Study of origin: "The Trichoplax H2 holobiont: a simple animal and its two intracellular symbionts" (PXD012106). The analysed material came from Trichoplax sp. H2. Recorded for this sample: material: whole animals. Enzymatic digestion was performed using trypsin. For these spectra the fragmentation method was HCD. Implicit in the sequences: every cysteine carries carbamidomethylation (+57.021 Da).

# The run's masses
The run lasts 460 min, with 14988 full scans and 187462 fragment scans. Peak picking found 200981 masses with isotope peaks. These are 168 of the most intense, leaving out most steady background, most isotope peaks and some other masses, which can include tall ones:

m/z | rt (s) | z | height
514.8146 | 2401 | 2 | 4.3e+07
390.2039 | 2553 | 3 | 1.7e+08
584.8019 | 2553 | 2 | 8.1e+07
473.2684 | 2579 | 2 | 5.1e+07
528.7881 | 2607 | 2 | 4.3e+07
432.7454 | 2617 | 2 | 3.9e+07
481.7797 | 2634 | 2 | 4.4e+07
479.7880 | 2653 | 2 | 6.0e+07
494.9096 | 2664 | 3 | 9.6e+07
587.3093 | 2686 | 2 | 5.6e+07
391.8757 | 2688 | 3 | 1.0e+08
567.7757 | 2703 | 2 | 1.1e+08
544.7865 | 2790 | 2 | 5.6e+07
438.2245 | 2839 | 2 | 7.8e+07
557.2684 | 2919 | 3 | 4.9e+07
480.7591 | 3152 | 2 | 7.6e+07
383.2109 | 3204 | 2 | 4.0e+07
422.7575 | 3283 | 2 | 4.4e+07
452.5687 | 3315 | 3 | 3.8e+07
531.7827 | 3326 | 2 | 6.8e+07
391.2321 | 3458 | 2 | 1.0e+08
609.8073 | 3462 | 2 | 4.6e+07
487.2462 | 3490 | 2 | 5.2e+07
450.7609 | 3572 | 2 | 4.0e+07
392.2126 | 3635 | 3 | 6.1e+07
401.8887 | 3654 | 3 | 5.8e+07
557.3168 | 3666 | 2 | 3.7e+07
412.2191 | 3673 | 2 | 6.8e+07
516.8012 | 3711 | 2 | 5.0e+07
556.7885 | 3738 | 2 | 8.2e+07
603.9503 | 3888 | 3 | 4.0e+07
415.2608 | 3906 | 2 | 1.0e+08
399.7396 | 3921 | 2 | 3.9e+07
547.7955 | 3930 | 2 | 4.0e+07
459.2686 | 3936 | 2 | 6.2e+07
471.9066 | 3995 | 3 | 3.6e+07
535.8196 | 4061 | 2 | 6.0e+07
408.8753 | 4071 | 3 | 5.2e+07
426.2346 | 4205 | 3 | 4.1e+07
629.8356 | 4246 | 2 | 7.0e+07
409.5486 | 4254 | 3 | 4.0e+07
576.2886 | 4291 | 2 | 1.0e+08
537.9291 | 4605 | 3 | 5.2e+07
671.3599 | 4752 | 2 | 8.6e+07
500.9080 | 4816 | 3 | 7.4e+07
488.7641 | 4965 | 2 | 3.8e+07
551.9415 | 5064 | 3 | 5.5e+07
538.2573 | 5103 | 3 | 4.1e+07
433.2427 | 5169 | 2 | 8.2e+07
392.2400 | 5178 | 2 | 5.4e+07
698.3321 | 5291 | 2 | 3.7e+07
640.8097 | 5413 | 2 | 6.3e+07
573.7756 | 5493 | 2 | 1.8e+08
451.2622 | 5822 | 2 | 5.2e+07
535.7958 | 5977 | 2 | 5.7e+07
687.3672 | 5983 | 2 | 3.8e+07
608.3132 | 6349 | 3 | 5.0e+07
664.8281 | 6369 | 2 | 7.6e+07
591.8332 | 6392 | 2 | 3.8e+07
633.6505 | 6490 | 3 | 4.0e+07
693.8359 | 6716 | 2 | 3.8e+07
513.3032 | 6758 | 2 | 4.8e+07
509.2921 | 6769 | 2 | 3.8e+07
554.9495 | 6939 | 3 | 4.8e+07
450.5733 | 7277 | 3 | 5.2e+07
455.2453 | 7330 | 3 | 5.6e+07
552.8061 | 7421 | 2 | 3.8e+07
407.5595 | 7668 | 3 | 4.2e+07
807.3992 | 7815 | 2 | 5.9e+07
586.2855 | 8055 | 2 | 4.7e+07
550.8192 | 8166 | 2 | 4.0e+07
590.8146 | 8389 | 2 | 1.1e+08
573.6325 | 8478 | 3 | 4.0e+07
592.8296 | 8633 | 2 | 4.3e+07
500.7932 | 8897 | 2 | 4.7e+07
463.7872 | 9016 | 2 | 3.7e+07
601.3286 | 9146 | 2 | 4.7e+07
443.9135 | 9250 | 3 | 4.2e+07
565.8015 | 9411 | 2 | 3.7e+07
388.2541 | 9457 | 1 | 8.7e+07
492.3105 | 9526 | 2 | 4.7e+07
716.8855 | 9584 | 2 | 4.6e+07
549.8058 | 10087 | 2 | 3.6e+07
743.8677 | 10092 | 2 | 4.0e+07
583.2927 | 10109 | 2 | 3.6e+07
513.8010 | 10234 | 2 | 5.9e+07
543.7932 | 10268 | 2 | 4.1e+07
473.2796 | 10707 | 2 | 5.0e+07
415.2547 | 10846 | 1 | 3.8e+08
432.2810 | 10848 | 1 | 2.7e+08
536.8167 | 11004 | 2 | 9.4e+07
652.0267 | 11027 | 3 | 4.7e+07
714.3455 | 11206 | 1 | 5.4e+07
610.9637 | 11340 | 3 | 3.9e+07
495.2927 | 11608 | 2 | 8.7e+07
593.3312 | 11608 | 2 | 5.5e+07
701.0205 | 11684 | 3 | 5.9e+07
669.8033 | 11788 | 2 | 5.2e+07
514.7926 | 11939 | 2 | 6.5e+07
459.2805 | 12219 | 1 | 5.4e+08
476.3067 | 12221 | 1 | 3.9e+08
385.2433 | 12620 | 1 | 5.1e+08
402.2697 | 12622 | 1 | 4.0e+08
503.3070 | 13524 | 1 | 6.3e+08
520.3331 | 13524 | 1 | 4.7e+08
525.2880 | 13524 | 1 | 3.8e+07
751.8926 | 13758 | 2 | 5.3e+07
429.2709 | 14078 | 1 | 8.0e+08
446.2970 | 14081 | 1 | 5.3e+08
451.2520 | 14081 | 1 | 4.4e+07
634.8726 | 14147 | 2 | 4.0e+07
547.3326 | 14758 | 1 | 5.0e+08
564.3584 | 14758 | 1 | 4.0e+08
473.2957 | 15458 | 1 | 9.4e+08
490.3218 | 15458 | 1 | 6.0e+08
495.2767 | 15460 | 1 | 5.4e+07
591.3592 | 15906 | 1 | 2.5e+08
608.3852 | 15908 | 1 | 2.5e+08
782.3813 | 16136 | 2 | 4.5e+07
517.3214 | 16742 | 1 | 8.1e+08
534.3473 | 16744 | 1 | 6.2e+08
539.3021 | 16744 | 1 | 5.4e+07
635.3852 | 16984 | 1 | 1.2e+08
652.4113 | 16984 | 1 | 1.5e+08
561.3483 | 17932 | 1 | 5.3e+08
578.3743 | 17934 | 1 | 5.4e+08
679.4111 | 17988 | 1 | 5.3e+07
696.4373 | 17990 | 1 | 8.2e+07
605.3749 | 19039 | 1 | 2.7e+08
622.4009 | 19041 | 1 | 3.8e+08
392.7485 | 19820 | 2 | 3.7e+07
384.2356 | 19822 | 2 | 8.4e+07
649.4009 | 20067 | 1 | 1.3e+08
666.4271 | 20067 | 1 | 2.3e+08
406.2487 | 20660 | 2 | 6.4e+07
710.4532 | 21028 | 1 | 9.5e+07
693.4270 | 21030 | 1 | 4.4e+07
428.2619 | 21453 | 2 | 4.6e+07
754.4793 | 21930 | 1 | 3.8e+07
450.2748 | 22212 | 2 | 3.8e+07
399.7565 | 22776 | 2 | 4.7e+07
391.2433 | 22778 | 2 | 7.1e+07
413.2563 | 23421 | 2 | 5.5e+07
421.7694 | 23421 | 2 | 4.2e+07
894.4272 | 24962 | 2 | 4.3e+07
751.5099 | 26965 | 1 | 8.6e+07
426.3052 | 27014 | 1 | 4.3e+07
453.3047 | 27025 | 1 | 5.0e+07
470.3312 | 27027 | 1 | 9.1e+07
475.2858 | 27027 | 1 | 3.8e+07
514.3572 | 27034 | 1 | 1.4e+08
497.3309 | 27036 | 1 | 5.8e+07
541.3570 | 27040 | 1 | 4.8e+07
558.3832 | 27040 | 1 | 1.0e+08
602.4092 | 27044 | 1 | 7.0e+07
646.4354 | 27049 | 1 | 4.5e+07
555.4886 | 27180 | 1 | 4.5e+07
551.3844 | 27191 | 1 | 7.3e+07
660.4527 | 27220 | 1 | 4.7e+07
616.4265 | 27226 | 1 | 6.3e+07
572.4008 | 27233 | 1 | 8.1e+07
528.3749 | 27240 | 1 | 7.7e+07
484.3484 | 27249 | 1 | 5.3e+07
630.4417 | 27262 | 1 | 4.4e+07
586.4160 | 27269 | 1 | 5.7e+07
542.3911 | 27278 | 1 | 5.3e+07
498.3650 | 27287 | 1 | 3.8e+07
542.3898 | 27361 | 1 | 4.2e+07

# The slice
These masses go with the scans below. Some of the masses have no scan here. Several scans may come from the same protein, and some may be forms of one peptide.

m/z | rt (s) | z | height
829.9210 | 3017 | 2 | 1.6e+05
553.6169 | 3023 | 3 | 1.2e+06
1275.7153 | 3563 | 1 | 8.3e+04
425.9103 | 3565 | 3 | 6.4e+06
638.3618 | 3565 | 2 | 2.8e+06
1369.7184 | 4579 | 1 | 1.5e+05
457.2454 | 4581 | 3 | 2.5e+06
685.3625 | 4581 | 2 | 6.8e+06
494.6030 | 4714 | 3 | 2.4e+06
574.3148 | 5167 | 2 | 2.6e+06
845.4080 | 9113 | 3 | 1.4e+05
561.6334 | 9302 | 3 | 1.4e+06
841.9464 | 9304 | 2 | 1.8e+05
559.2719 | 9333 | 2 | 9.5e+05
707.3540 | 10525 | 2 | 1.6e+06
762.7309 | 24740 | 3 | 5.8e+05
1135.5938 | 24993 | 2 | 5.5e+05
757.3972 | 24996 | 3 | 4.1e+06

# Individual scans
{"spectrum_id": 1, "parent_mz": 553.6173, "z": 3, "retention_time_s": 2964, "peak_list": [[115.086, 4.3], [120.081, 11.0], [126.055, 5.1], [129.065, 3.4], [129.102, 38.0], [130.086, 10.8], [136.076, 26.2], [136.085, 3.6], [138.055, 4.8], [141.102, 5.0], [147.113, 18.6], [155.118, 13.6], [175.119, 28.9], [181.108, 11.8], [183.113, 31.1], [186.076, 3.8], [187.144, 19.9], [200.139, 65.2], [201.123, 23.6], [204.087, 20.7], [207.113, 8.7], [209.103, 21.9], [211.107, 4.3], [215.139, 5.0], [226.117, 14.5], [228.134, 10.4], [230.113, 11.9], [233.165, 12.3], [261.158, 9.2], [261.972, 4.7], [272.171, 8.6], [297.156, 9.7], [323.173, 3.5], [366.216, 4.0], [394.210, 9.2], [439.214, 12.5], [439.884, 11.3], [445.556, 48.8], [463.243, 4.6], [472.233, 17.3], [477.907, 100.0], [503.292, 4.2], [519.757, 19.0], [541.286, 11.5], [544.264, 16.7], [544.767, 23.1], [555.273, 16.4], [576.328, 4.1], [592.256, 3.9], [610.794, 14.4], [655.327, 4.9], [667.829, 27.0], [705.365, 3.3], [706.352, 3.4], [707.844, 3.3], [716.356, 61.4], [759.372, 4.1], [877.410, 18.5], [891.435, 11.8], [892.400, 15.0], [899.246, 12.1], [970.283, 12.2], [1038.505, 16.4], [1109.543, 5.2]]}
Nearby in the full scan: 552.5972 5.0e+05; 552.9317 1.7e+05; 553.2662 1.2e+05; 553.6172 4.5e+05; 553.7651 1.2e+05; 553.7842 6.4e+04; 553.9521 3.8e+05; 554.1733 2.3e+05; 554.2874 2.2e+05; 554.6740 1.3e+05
Leading candidate: NIPPQAPSQANHQTR
Confidence in the match: 0.99
From: Polyadenylate-binding protein (TRIADDRAFT_27786, B3S125, Trichoplax adhaerens)
Assignments:
y_1+ 175.119
y_4+ 541.286
y_5+ 655.327
y_9+ 1038.505
y_9++ 519.757
y_10+ 1109.543
y_10++ 555.273
y_12++ 667.829
y_12+++ 445.556
y_13++ 716.356
y_13+++ 477.907
b_2+ 228.134
y_11-NH3++ 610.794
y_13-NH3++ 707.844
b_2-NH3+ 211.107
a_2+ 200.139
internal-PQA 297.156
internal-PPQ 323.173
internal-PPQA 394.210

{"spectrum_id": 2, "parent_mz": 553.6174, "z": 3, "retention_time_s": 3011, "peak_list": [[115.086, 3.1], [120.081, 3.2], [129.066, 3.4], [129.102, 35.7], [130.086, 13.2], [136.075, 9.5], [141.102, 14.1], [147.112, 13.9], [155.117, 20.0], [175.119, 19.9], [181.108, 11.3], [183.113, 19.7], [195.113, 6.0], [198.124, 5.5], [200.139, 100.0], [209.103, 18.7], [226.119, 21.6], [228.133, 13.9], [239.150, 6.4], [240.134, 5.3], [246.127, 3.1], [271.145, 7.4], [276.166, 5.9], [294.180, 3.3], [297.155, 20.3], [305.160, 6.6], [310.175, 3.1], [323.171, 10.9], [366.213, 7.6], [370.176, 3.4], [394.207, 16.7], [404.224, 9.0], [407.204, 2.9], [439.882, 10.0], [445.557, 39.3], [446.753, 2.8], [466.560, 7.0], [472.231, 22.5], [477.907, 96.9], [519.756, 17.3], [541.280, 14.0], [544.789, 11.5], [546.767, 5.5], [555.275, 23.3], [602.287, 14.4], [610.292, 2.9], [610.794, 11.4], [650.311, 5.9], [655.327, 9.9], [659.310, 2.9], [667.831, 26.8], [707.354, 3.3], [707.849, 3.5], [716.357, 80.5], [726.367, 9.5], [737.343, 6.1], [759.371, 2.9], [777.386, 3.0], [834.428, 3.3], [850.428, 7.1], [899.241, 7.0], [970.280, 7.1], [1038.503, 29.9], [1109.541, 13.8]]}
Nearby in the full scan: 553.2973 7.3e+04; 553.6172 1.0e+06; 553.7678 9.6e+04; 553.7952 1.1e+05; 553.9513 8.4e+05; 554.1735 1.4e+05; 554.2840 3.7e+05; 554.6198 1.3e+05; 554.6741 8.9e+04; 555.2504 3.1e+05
Same precursor as scan 1. Shared peaks include scan 1's y_9+, y_9++, y_10+, y_10++, y_12++, y_12+++, y_13++ and y_13+++.
Leading candidate: NIPPQAPSQANHQTR
Confidence in the match: 0.99
From: Polyadenylate-binding protein (TRIADDRAFT_27786, B3S125, Trichoplax adhaerens)
Assignments:
y_1+ 175.119
y_2+ 276.166
y_3+ 404.224
y_4+ 541.280
y_4++ 271.145
y_5+ 655.327
y_6+ 726.367
y_9+ 1038.503
y_9++ 519.756
y_10+ 1109.541
y_10++ 555.275
y_12++ 667.831
y_12+++ 445.557
y_13++ 716.357
y_13+++ 477.907
b_2+ 228.133
y_10-NH3++ 546.767
y_11-H2O++ 610.292
y_11-NH3++ 610.794
y_12-NH3++ 659.310
y_13-H2O++ 707.354
y_13-NH3++ 707.849
a_2+ 200.139
internal-PP 195.113
internal-PQ-CO 198.124
internal-PQ 226.119
internal-PQA 297.155
internal-PPQ 323.171
internal-PPQA 394.207

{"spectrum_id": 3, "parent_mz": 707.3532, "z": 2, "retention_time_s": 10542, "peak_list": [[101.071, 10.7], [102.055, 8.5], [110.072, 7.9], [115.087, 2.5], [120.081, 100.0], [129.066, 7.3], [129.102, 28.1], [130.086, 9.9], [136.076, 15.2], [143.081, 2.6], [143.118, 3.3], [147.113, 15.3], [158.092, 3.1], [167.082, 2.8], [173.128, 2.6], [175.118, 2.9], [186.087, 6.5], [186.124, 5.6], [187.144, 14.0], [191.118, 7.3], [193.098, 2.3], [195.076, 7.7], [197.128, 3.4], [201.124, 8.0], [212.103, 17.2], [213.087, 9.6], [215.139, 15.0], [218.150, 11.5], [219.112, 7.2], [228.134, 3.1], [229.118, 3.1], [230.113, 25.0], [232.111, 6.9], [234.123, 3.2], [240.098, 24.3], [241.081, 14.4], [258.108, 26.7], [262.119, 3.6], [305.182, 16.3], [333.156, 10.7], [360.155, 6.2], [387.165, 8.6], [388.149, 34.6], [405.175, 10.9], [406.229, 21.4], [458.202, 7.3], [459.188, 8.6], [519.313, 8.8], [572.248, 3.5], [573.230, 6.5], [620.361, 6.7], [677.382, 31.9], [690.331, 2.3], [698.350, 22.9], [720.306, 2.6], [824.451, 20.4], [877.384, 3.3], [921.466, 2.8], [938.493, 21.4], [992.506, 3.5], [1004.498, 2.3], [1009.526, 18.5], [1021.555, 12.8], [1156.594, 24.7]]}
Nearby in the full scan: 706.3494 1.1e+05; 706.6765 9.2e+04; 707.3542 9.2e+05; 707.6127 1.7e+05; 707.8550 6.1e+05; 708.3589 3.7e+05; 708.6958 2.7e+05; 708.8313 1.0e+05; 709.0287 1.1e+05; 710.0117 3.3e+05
Leading candidate: QEFANFGTITSAK
Confidence in the match: 0.99
From: Polyadenylate-binding protein (TRIADDRAFT_27786, B3S125, Trichoplax adhaerens)
Assignments:
y_1+ 147.113
y_2+ 218.150
y_3+ 305.182
y_4+ 406.229
y_5+ 519.313
y_6+ 620.361
y_7+ 677.382
y_8+ 824.451
y_9+ 938.493
y_10+ 1009.526
y_11+ 1156.594
b_2+ 258.108
b_3+ 405.175
y_1-H2O+ 129.102
y_1-NH3+ 130.086
y_2-NH3+ 201.124
y_9-NH3+ 921.466
y_10-NH3+ 992.506
b_2-H2O+ 240.098
b_2-NH3+ 241.081
b_3-H2O+ 387.165
b_3-NH3+ 388.149
b_4-H2O+ 458.202
b_4-NH3+ 459.188
b_5-H2O+ 572.248
b_5-NH3+ 573.230
b_8-H2O+ 877.384
a_1+ 101.071
a_2+ 230.113
parent-H2O++ 698.350
internal-AN-CO 158.092
internal-AN 186.087
internal-TI-CO 187.144
internal-FA-CO 191.118
internal-TI-H2O 197.128
internal-TI 215.139
internal-FA 219.112
internal-NF-CO 234.123
internal-NF 262.119
internal-FAN 333.156
imm(E) 102.055
imm(F) 120.081

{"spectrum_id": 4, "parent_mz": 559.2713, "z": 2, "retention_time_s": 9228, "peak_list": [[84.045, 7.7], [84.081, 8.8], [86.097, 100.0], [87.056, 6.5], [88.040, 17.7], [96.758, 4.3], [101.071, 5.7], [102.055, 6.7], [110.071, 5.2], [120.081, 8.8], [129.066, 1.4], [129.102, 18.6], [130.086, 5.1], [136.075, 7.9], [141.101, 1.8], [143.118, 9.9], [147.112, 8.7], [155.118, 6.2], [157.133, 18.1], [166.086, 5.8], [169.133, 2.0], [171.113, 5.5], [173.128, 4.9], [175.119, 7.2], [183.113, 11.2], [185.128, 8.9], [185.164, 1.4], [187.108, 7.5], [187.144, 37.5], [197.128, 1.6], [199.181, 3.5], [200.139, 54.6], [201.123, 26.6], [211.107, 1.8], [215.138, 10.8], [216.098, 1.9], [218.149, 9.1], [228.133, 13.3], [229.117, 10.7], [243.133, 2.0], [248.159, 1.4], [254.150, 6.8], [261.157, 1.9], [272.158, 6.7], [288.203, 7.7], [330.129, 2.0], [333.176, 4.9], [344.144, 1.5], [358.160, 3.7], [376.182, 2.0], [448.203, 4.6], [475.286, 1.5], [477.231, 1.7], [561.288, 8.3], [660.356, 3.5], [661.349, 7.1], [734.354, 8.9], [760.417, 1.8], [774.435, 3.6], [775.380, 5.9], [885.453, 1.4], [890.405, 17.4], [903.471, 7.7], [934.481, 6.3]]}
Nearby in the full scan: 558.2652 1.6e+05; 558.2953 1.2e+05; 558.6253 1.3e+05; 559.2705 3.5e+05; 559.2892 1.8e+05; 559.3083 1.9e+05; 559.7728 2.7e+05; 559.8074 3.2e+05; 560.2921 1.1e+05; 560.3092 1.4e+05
Leading candidate: NLDDVIDDAK
Confidence in the match: 0.99
From: Polyadenylate-binding protein (TRIADDRAFT_27786, B3S125, Trichoplax adhaerens)
Assignments:
y_1+ 147.112
y_2+ 218.149
y_3+ 333.176
y_4+ 448.203
y_5+ 561.288
y_6+ 660.356
y_7+ 775.380
y_8+ 890.405
b_2+ 228.133
y_1-H2O+ 129.102
y_1-NH3+ 130.086
y_2-NH3+ 201.123
b_2-NH3+ 211.107
a_1+ 87.056
a_2+ 200.139
internal-LD 229.117
internal-DDV 330.129
internal-LDD 344.144
imm(K-NH3) 84.081
imm(L/I) 86.097
imm(D) 88.040

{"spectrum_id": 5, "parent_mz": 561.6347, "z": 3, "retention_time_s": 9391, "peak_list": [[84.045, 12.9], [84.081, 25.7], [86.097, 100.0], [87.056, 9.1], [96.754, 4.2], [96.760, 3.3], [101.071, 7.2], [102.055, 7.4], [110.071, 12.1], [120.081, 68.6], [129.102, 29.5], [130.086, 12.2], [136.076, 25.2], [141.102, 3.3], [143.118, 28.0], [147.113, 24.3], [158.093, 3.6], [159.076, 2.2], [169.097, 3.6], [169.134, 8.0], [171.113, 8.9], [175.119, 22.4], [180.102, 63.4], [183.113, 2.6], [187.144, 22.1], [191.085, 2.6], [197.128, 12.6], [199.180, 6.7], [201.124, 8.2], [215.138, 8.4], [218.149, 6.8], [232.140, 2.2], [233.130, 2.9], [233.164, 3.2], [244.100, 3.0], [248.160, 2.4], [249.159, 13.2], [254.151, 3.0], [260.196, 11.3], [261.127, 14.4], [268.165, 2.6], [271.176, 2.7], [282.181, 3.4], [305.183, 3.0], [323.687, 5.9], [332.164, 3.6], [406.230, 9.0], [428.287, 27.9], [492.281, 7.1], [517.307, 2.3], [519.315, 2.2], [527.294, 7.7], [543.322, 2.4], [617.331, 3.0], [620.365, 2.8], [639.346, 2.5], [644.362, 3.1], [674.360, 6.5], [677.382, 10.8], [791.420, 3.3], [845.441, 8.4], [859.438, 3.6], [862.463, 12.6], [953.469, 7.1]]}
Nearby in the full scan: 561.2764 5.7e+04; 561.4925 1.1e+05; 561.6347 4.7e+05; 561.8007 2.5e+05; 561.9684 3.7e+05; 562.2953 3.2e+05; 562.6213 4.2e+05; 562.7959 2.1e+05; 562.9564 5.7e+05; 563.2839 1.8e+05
Against scan 3, this peptide measures about 269.19 Da heavier. Shared peaks include that scan's y_1+, y_2+, y_3+, y_4+, y_5+, y_6+ and y_7+. Moved by the same mass: that scan's b_2+ to 527.294 (b_4+ here), b_3+ to 674.360 (b_5+ here).
Leading candidate: LRQEFANFGTITSAK
Confidence in the match: 0.99
From: Polyadenylate-binding protein (TRIADDRAFT_27786, B3S125, Trichoplax adhaerens)
Assignments:
y_1+ 147.113
y_2+ 218.149
y_3+ 305.183
y_4+ 406.230
y_5+ 519.315
y_6+ 620.365
y_7+ 677.382
b_4+ 527.294
b_5+ 674.360
b_7+ 859.438
b_11++ 639.346
y_1-H2O+ 129.102
y_1-NH3+ 130.086
y_2-NH3+ 201.124
imm(E-H2O) 84.045
imm(K-NH3) 84.081
imm(L/I) 86.097
imm(N) 87.056
imm(Q) 101.071
imm(E) 102.055
imm(F) 120.081

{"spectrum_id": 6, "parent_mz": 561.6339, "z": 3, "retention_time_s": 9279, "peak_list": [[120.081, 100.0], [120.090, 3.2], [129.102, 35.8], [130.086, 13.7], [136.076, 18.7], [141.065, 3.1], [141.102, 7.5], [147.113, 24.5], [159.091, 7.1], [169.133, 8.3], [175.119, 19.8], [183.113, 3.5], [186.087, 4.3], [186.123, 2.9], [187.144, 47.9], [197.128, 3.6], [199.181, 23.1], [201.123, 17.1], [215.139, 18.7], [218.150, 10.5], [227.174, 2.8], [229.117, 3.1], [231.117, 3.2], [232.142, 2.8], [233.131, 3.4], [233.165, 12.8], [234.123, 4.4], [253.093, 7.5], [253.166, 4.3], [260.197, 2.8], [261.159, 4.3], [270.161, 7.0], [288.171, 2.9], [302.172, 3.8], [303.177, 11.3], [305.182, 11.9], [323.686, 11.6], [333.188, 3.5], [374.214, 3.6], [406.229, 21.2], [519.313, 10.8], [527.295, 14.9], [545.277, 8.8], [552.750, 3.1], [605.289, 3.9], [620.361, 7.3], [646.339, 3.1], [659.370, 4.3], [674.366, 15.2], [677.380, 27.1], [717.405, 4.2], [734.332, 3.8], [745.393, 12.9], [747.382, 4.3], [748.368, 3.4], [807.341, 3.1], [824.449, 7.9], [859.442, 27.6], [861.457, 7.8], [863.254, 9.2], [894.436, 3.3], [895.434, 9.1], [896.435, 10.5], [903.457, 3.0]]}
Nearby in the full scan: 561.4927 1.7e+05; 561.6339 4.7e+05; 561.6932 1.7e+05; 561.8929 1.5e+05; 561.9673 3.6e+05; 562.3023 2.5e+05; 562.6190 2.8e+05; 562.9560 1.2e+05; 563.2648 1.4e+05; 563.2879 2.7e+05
Same precursor as scan 5, but 2 min earlier. Shared peaks include that scan's b_7+, y_1+, y_2+, y_3+, y_4+, y_5+, y_6+ and y_7+.
Leading candidate: LRQEFANFGTITSAK
Confidence in the match: 0.99
From: Polyadenylate-binding protein (TRIADDRAFT_27786, B3S125, Trichoplax adhaerens)
Assignments:
y_1+ 147.113
y_2+ 218.150
y_3+ 305.182
y_4+ 406.229
y_5+ 519.313
y_6+ 620.361
y_7+ 677.380
y_8+ 824.449
b_4+ 527.295
b_5+ 674.366
b_6+ 745.393
b_7+ 859.442
y_1-H2O+ 129.102
y_1-NH3+ 130.086
y_2-NH3+ 201.123
y_6-NH3++ 302.172
y_7-H2O+ 659.370
b_2-NH3+ 253.166
a_6+ 717.405
internal-AN 186.087
internal-TI-CO 187.144
internal-TI-H2O 197.128
internal-TI 215.139
imm(F) 120.081

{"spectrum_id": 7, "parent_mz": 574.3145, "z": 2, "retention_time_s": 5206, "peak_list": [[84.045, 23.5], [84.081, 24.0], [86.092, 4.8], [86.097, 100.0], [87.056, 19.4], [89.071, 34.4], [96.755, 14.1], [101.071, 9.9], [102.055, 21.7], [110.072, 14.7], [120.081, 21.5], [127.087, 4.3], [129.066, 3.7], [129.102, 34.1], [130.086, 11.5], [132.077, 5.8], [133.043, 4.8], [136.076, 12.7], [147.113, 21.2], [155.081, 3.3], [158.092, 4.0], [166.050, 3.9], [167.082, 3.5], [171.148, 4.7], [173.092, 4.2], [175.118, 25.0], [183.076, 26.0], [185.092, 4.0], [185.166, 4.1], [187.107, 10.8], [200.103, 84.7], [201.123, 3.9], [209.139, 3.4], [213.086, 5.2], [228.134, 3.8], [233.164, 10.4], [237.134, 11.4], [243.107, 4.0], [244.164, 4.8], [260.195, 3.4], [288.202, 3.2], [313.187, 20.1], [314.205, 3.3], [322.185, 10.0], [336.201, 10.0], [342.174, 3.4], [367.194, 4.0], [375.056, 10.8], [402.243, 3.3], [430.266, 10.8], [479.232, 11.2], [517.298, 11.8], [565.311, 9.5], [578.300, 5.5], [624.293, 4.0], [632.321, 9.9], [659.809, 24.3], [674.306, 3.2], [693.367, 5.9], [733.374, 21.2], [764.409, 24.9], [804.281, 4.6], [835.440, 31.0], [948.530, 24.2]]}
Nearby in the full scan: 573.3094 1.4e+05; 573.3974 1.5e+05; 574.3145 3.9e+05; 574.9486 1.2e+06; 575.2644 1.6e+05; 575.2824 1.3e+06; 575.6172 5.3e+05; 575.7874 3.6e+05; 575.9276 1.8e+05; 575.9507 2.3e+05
Leading candidate: AQLAAQYVQR
Confidence in the match: 0.99
From: Polyadenylate-binding protein (TRIADDRAFT_27786, B3S125, Trichoplax adhaerens)
Assignments:
y_1+ 175.118
y_3+ 402.243
y_4+ 565.311
y_5+ 693.367
y_6+ 764.409
y_7+ 835.440
y_8+ 948.530
b_2+ 200.103
b_3+ 313.187
y_1-NH3+ 158.092
b_2-NH3+ 183.076
b_4-NH3+ 367.194
internal-VQ 228.134
imm(Q-NH3) 84.045
imm(L/I) 86.097
imm(Q) 101.071
imm(Y) 136.076
Looks chimeric with: NQVHVPDAETDSPSVK/3 at m/z 574.95, with y_1+ 147.113, b_2+ 243.107, b_3+ 342.174, y_4+ 430.266, b_4+ 479.232, y_5+ 517.298, b_5+ 578.300, y_6+ 632.321, y_7+ 733.374

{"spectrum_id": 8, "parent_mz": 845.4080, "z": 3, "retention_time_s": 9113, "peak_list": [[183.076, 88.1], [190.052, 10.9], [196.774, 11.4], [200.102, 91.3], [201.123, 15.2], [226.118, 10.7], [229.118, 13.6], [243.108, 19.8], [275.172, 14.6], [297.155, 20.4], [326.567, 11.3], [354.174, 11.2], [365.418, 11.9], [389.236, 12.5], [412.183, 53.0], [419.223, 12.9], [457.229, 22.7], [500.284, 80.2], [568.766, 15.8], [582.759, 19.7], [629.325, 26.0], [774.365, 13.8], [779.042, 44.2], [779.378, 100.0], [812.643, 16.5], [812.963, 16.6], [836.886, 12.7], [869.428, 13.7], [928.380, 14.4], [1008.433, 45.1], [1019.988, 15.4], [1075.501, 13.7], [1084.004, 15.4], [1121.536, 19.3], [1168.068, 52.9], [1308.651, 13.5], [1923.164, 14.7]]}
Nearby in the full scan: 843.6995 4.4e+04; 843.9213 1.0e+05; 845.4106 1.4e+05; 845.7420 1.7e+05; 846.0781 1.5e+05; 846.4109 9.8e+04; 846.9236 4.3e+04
Leading candidate: AQPAQDADNLTTHLSQVDEPQQK
Confidence in the match: 0.90
From: Polyadenylate-binding protein (TRIADDRAFT_27786, B3S125, Trichoplax adhaerens)
Assignments:
y_2+ 275.172
y_4+ 500.284
y_5+ 629.325
y_11+ 1308.651
y_15++ 869.428
y_18++ 1019.988
y_19++ 1084.004
y_21++ 1168.068
y_21+++ 779.042
b_2+ 200.102
b_3+ 297.155
y_19-NH3++ 1075.501
b_2-NH3+ 183.076
b_21-H2O++ 1121.536
internal-LS 201.123
internal-QP 226.118
internal-PQQ 354.174
internal-PAQD 412.183
y_21+++ iso1 779.378

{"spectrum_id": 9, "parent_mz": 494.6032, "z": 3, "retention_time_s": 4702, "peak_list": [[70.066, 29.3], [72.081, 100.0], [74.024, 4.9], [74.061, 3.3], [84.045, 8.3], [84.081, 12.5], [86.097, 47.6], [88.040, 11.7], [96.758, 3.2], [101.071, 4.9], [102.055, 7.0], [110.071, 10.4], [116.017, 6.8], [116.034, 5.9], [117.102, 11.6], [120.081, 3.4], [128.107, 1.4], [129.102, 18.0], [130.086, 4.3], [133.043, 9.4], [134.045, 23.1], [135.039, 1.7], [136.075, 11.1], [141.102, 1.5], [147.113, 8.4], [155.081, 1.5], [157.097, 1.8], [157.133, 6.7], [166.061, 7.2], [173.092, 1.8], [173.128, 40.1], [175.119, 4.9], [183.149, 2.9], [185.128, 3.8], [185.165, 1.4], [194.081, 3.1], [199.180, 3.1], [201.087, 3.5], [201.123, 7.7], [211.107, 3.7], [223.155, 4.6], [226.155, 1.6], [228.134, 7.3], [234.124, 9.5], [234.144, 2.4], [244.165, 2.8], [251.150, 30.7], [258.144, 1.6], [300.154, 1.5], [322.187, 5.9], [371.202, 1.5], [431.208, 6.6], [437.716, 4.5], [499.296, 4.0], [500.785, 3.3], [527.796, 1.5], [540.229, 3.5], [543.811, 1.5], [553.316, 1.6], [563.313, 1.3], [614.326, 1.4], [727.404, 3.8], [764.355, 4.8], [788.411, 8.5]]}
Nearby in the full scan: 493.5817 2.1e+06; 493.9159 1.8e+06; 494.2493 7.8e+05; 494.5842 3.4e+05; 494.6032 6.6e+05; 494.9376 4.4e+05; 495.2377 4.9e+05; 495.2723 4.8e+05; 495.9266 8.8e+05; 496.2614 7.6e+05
Leading candidate: VQEAIDVLDKHSK
Confidence in the match: 0.99
From: Polyadenylate-binding protein (TRIADDRAFT_27786, B3S125, Trichoplax adhaerens)
Assignments:
y_1+ 147.113
y_1++ 74.061
y_2+ 234.144
y_3+ 371.202
y_4+ 499.296
y_5+ 614.326
y_6+ 727.404
y_9++ 527.796
y_10++ 563.313
b_2+ 228.134
y_1-H2O+ 129.102
y_1-NH3+ 130.086
b_2-NH3+ 211.107
internal-AID 300.154
imm(V) 72.081
imm(E-H2O) 84.045
imm(K-NH3) 84.081
imm(L/I) 86.097
imm(D) 88.040
imm(Q) 101.071
imm(E) 102.055
imm(H) 110.071

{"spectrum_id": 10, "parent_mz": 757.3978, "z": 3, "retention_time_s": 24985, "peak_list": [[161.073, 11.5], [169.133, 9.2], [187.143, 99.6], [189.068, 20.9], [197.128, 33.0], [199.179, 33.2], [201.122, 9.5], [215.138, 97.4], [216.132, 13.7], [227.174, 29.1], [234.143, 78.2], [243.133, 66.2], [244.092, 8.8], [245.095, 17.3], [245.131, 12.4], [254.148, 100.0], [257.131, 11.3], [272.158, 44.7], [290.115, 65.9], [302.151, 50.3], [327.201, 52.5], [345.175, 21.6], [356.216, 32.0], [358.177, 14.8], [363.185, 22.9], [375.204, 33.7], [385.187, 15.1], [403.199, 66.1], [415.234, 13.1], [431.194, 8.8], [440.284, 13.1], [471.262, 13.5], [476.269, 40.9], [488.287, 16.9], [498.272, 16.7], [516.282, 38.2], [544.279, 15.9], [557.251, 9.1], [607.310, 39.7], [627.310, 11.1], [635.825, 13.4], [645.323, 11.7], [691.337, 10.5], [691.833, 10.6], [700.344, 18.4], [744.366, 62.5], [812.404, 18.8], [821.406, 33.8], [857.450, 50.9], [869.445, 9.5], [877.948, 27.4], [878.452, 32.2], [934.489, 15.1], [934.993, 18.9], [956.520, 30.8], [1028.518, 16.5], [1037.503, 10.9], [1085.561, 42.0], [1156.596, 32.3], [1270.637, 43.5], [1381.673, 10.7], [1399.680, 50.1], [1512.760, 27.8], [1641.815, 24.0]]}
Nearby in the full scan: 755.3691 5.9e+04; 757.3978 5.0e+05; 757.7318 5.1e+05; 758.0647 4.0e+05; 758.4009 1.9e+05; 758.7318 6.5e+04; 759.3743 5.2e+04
Leading candidate: ITGMLLEIENAEVLHMLESK
Confidence in the match: 0.99
From: Polyadenylate-binding protein (TRIADDRAFT_27786, B3S125, Trichoplax adhaerens)
Assignments:
y_2+ 234.143
y_3+ 363.185
y_4+ 476.269
y_5+ 607.310
y_6+ 744.366
y_7+ 857.450
y_8+ 956.520
y_9+ 1085.561
y_10+ 1156.596
y_11+ 1270.637
y_11++ 635.825
y_12+ 1399.680
y_12++ 700.344
y_13+ 1512.760
y_14+ 1641.815
y_14++ 821.406
y_15++ 877.948
y_16++ 934.489
y_18++ 1028.518
b_2+ 215.138
b_3+ 272.158
b_4+ 403.199
b_5+ 516.282
y_2-H2O+ 216.132
y_3-H2O+ 345.175
y_11-NH3++ 627.310
y_12-H2O+ 1381.673
y_12-H2O++ 691.337
y_12-NH3++ 691.833
y_14-H2O++ 812.404
b_2-H2O+ 197.128
b_3-H2O+ 254.148
b_4-H2O+ 385.187
b_5-H2O+ 498.272
a_2+ 187.143
a_4+ 375.204
a_5+ 488.287
internal-GM-CO 161.073
internal-GM 189.068
internal-LL-CO 199.179
internal-LL 227.174
internal-LE 243.133
internal-EN 244.092
internal-ML 245.131
internal-TGM 290.115
internal-GML 302.151
internal-LLE 356.216
internal-GMLL 415.234
y_15++ iso1 878.452
y_16++ iso1 934.993

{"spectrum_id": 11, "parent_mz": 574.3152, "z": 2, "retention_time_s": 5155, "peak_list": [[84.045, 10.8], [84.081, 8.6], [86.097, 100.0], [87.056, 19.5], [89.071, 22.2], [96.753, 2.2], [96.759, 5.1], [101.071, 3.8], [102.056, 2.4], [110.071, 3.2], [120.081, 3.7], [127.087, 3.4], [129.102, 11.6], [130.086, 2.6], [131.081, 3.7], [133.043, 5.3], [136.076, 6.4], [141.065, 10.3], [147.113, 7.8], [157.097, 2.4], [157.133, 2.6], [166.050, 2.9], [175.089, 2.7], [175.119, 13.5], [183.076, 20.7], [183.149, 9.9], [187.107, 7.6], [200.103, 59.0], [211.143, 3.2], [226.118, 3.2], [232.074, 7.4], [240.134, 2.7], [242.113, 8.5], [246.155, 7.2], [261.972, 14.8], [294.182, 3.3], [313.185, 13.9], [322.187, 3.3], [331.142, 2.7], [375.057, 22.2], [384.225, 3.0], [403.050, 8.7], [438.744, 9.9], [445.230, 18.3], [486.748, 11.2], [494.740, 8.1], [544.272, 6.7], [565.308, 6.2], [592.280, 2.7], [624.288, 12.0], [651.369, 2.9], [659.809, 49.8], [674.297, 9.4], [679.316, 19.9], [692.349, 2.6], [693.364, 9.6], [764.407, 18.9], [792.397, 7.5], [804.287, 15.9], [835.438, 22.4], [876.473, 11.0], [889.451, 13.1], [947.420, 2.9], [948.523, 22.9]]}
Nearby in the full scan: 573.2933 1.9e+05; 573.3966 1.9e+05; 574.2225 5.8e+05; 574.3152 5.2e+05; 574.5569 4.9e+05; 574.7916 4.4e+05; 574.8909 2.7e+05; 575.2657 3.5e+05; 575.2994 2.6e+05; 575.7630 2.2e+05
The same precursor as scan 7. Shared peaks include scan 7's b_2+, b_3+, y_1+, y_4+, y_5+, y_6+, y_7+ and y_8+.
Leading candidate: AQLAAQYVQR
Confidence in the match: 0.99
From: Polyadenylate-binding protein (TRIADDRAFT_27786, B3S125, Trichoplax adhaerens)
Assignments:
y_1+ 175.119
y_4+ 565.308
y_5+ 693.364
y_6+ 764.407
y_7+ 835.438
y_8+ 948.523
b_2+ 200.103
b_3+ 313.185
b_4+ 384.225
b_2-NH3+ 183.076
imm(Q-NH3) 84.045
imm(L/I) 86.097
imm(Q) 101.071
imm(Y) 136.076

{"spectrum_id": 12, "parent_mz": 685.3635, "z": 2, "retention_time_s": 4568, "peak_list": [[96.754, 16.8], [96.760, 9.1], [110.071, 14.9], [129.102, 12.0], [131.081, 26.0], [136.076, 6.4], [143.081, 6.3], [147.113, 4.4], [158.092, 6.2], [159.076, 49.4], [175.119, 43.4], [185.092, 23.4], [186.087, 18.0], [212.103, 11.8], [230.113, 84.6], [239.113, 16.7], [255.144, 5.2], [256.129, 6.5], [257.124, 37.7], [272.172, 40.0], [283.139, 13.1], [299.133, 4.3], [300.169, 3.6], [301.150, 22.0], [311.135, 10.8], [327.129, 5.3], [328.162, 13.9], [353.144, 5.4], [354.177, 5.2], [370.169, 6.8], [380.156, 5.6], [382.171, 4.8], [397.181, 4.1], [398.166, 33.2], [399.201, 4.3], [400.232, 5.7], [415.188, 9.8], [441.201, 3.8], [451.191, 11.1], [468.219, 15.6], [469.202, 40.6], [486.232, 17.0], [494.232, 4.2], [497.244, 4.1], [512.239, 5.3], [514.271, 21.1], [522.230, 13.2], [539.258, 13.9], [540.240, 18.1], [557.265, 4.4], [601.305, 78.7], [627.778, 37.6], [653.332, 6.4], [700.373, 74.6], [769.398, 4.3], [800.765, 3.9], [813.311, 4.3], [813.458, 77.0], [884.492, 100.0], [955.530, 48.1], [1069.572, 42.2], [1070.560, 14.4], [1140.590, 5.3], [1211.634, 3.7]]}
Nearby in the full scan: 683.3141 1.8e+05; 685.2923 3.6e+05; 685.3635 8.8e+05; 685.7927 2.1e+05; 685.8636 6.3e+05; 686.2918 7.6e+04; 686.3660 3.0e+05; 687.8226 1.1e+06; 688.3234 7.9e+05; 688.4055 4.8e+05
Leading candidate: SAAANAALVSNQPR
Confidence in the match: 0.99
From: Polyadenylate-binding protein (TRIADDRAFT_27786, B3S125, Trichoplax adhaerens)
Assignments:
y_1+ 175.119
y_2+ 272.172
y_3+ 400.232
y_4+ 514.271
y_5+ 601.305
y_6+ 700.373
y_7+ 813.458
y_8+ 884.492
y_9+ 955.530
y_10+ 1069.572
y_12+ 1211.634
b_2+ 159.076
b_3+ 230.113
b_4+ 301.150
b_5+ 415.188
b_6+ 486.232
b_7+ 557.265
y_1-NH3+ 158.092
y_2-NH3+ 255.144
y_4-NH3+ 497.244
b_3-H2O+ 212.103
b_4-H2O+ 283.139
b_5-H2O+ 397.181
b_5-NH3+ 398.166
b_6-H2O+ 468.219
b_6-NH3+ 469.202
b_7-H2O+ 539.258
b_7-NH3+ 540.240
b_8-NH3+ 653.332
a_2+ 131.081
internal-AA 143.081
internal-AN 186.087
internal-AAN 257.124
internal-AAAN 328.162

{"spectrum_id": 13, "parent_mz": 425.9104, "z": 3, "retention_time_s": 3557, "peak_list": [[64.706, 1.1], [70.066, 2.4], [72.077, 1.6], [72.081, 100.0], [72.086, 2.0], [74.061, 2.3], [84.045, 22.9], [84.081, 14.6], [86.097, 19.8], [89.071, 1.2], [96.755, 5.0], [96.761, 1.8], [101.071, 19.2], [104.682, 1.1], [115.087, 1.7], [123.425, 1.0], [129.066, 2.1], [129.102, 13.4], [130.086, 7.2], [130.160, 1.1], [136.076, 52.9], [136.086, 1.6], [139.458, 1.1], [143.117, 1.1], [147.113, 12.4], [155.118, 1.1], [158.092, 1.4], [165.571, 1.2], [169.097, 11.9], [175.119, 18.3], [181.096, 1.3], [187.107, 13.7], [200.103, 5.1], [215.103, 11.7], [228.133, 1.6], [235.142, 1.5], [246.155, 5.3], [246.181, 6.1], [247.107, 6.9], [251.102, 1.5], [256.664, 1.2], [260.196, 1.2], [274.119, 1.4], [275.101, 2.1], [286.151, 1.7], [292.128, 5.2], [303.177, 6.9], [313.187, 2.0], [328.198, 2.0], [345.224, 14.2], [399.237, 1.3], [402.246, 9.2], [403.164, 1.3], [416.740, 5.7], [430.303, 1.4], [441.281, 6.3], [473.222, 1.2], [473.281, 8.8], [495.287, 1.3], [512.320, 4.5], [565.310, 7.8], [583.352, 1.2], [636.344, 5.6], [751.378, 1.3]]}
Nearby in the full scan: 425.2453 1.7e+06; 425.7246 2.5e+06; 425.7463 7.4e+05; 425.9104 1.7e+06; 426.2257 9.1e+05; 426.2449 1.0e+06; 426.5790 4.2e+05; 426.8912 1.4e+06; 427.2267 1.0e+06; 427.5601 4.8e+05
Compared with scan 11, the neutral mass is about 128.09 Da heavier. Shared peaks include scan 11's y_1+ and y_4+. Shifted by that mass: scan 11's b_2+ to 328.198 (b_3+ here), b_3+ to 441.281 (b_4+ here), b_4+ to 512.320 (b_5+ here).
Leading candidate: KAQLAAQYVQR
Confidence in the match: 0.99
From: Polyadenylate-binding protein (TRIADDRAFT_27786, B3S125, Trichoplax adhaerens)
Assignments:
y_1+ 175.119
y_2+ 303.177
y_3+ 402.246
y_4+ 565.310
b_3+ 328.198
b_4+ 441.281
b_5+ 512.320
b_5++ 256.664
b_6+ 583.352
y_1-NH3+ 158.092
y_2-NH3+ 286.151
b_5-NH3+ 495.287
internal-AQ 200.103
internal-VQ 228.133
internal-QY 292.128
internal-AQL 313.187
imm(V) 72.081
imm(Q-NH3) 84.045
imm(K-NH3) 84.081
imm(L/I) 86.097
imm(Q) 101.071
imm(Y) 136.076
Looks chimeric with: VDYQVAR/2 at m/z 425.72, with b_2+ 215.103, y_2+ 246.155, y_3+ 345.224, y_4+ 473.281, y_5+ 636.344, y_6+ 751.378

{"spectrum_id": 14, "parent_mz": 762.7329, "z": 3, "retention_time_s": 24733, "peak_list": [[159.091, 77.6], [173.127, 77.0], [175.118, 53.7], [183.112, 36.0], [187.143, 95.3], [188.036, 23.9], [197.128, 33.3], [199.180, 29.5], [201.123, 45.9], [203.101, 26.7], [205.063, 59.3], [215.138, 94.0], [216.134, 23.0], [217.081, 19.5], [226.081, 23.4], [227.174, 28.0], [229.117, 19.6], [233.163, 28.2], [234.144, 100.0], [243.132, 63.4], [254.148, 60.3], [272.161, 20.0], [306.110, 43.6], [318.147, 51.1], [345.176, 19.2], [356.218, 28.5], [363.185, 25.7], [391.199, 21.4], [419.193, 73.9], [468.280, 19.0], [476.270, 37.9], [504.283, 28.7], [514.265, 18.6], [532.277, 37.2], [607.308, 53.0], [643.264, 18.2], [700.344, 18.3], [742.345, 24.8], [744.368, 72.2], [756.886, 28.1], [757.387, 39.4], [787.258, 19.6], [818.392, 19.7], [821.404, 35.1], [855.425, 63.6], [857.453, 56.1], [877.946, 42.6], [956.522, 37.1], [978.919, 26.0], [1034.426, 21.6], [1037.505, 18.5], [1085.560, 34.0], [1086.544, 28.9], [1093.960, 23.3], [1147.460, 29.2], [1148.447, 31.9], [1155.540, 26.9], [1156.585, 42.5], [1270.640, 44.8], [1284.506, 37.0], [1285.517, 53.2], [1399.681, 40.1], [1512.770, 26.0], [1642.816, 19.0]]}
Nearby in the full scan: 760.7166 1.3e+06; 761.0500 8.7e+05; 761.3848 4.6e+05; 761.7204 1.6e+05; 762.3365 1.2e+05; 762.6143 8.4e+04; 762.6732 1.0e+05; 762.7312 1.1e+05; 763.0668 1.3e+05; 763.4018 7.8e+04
Compared with scan 10, the neutral mass is about 16.01 Da heavier. Shared peaks include that scan's y_8+, y_9+, y_11+, y_12+, y_12++, y_13+, y_14++ and y_15++. Shifted by that mass: scan 10's b_4+ to 419.193, b_5+ to 532.277.
Leading candidate: ITGM[+15.9949]LLEIENAEVLHMLESK
Confidence in the match: 0.90
From: Polyadenylate-binding protein (TRIADDRAFT_27786, B3S125, Trichoplax adhaerens)
Assignments:
y_2+ 234.144
y_3+ 363.185
y_4+ 476.270
y_5+ 607.308
y_6+ 744.368
y_7+ 857.453
y_8+ 956.522
y_9+ 1085.560
y_11+ 1270.640
y_12+ 1399.681
y_12++ 700.344
y_13+ 1512.770
y_13++ 756.886
y_14++ 821.404
y_15++ 877.946
b_2+ 215.138
b_3+ 272.161
b_4+ 419.193
b_5+ 532.277
y_2-H2O+ 216.134
y_3-H2O+ 345.176
b_2-H2O+ 197.128
b_3-H2O+ 254.148
b_5-CH4SO+ 468.280
b_5-H2O+ 514.265
a_2+ 187.143
a_4+ 391.199
a_5+ 504.283
internal-LL-CO 199.180
internal-EV-CO 201.123
internal-GM[+15.9949] 205.063
internal-ES 217.081
internal-LL 227.174
internal-EV 229.117
internal-LE 243.132
internal-TGM[+15.9949] 306.110
internal-GM[+15.9949]L 318.147
internal-LLE 356.218
y_13++ iso1 757.387

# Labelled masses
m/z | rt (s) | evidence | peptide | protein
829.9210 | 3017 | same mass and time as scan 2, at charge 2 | NIPPQAPSQANHQTR | Polyadenylate-binding protein (B3S125)
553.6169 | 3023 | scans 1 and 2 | NIPPQAPSQANHQTR | Polyadenylate-binding protein (B3S125)
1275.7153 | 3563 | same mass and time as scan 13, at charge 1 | KAQLAAQYVQR | Polyadenylate-binding protein (B3S125)
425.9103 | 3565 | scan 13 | KAQLAAQYVQR | Polyadenylate-binding protein (B3S125)
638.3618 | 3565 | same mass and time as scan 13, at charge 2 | KAQLAAQYVQR | Polyadenylate-binding protein (B3S125)
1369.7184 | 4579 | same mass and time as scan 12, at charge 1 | SAAANAALVSNQPR | Polyadenylate-binding protein (B3S125)
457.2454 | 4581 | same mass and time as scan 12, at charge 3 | SAAANAALVSNQPR | Polyadenylate-binding protein (B3S125)
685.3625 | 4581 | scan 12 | SAAANAALVSNQPR | Polyadenylate-binding protein (B3S125)
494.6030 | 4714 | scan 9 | VQEAIDVLDKHSK | Polyadenylate-binding protein (B3S125)
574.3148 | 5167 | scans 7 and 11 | AQLAAQYVQR | Polyadenylate-binding protein (B3S125)
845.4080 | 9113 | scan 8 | AQPAQDADNLTTHLSQVDEPQQK | Polyadenylate-binding protein (B3S125)
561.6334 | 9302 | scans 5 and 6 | LRQEFANFGTITSAK | Polyadenylate-binding protein (B3S125)
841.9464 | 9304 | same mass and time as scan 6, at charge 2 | LRQEFANFGTITSAK | Polyadenylate-binding protein (B3S125)
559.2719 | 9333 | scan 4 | NLDDVIDDAK | Polyadenylate-binding protein (B3S125)
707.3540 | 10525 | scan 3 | QEFANFGTITSAK | Polyadenylate-binding protein (B3S125)
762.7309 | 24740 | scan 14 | ITGM[+15.9949]LLEIENAEVLHMLESK | Polyadenylate-binding protein (B3S125)
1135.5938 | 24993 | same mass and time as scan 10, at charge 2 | ITGMLLEIENAEVLHMLESK | Polyadenylate-binding protein (B3S125)
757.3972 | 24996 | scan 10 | ITGMLLEIENAEVLHMLESK | Polyadenylate-binding protein (B3S125)

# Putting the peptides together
- Scans 1, 2, 3, 4, 5, 6, 7, 8, 9, 10, 11, 12, 13 and 14: 10 peptides of Polyadenylate-binding protein (TRIADDRAFT_27786, B3S125, Trichoplax adhaerens). These scans cover residues 309-333, 385-395, 495-508, 519-556, 579-598 and 605-617 of its 622 residues.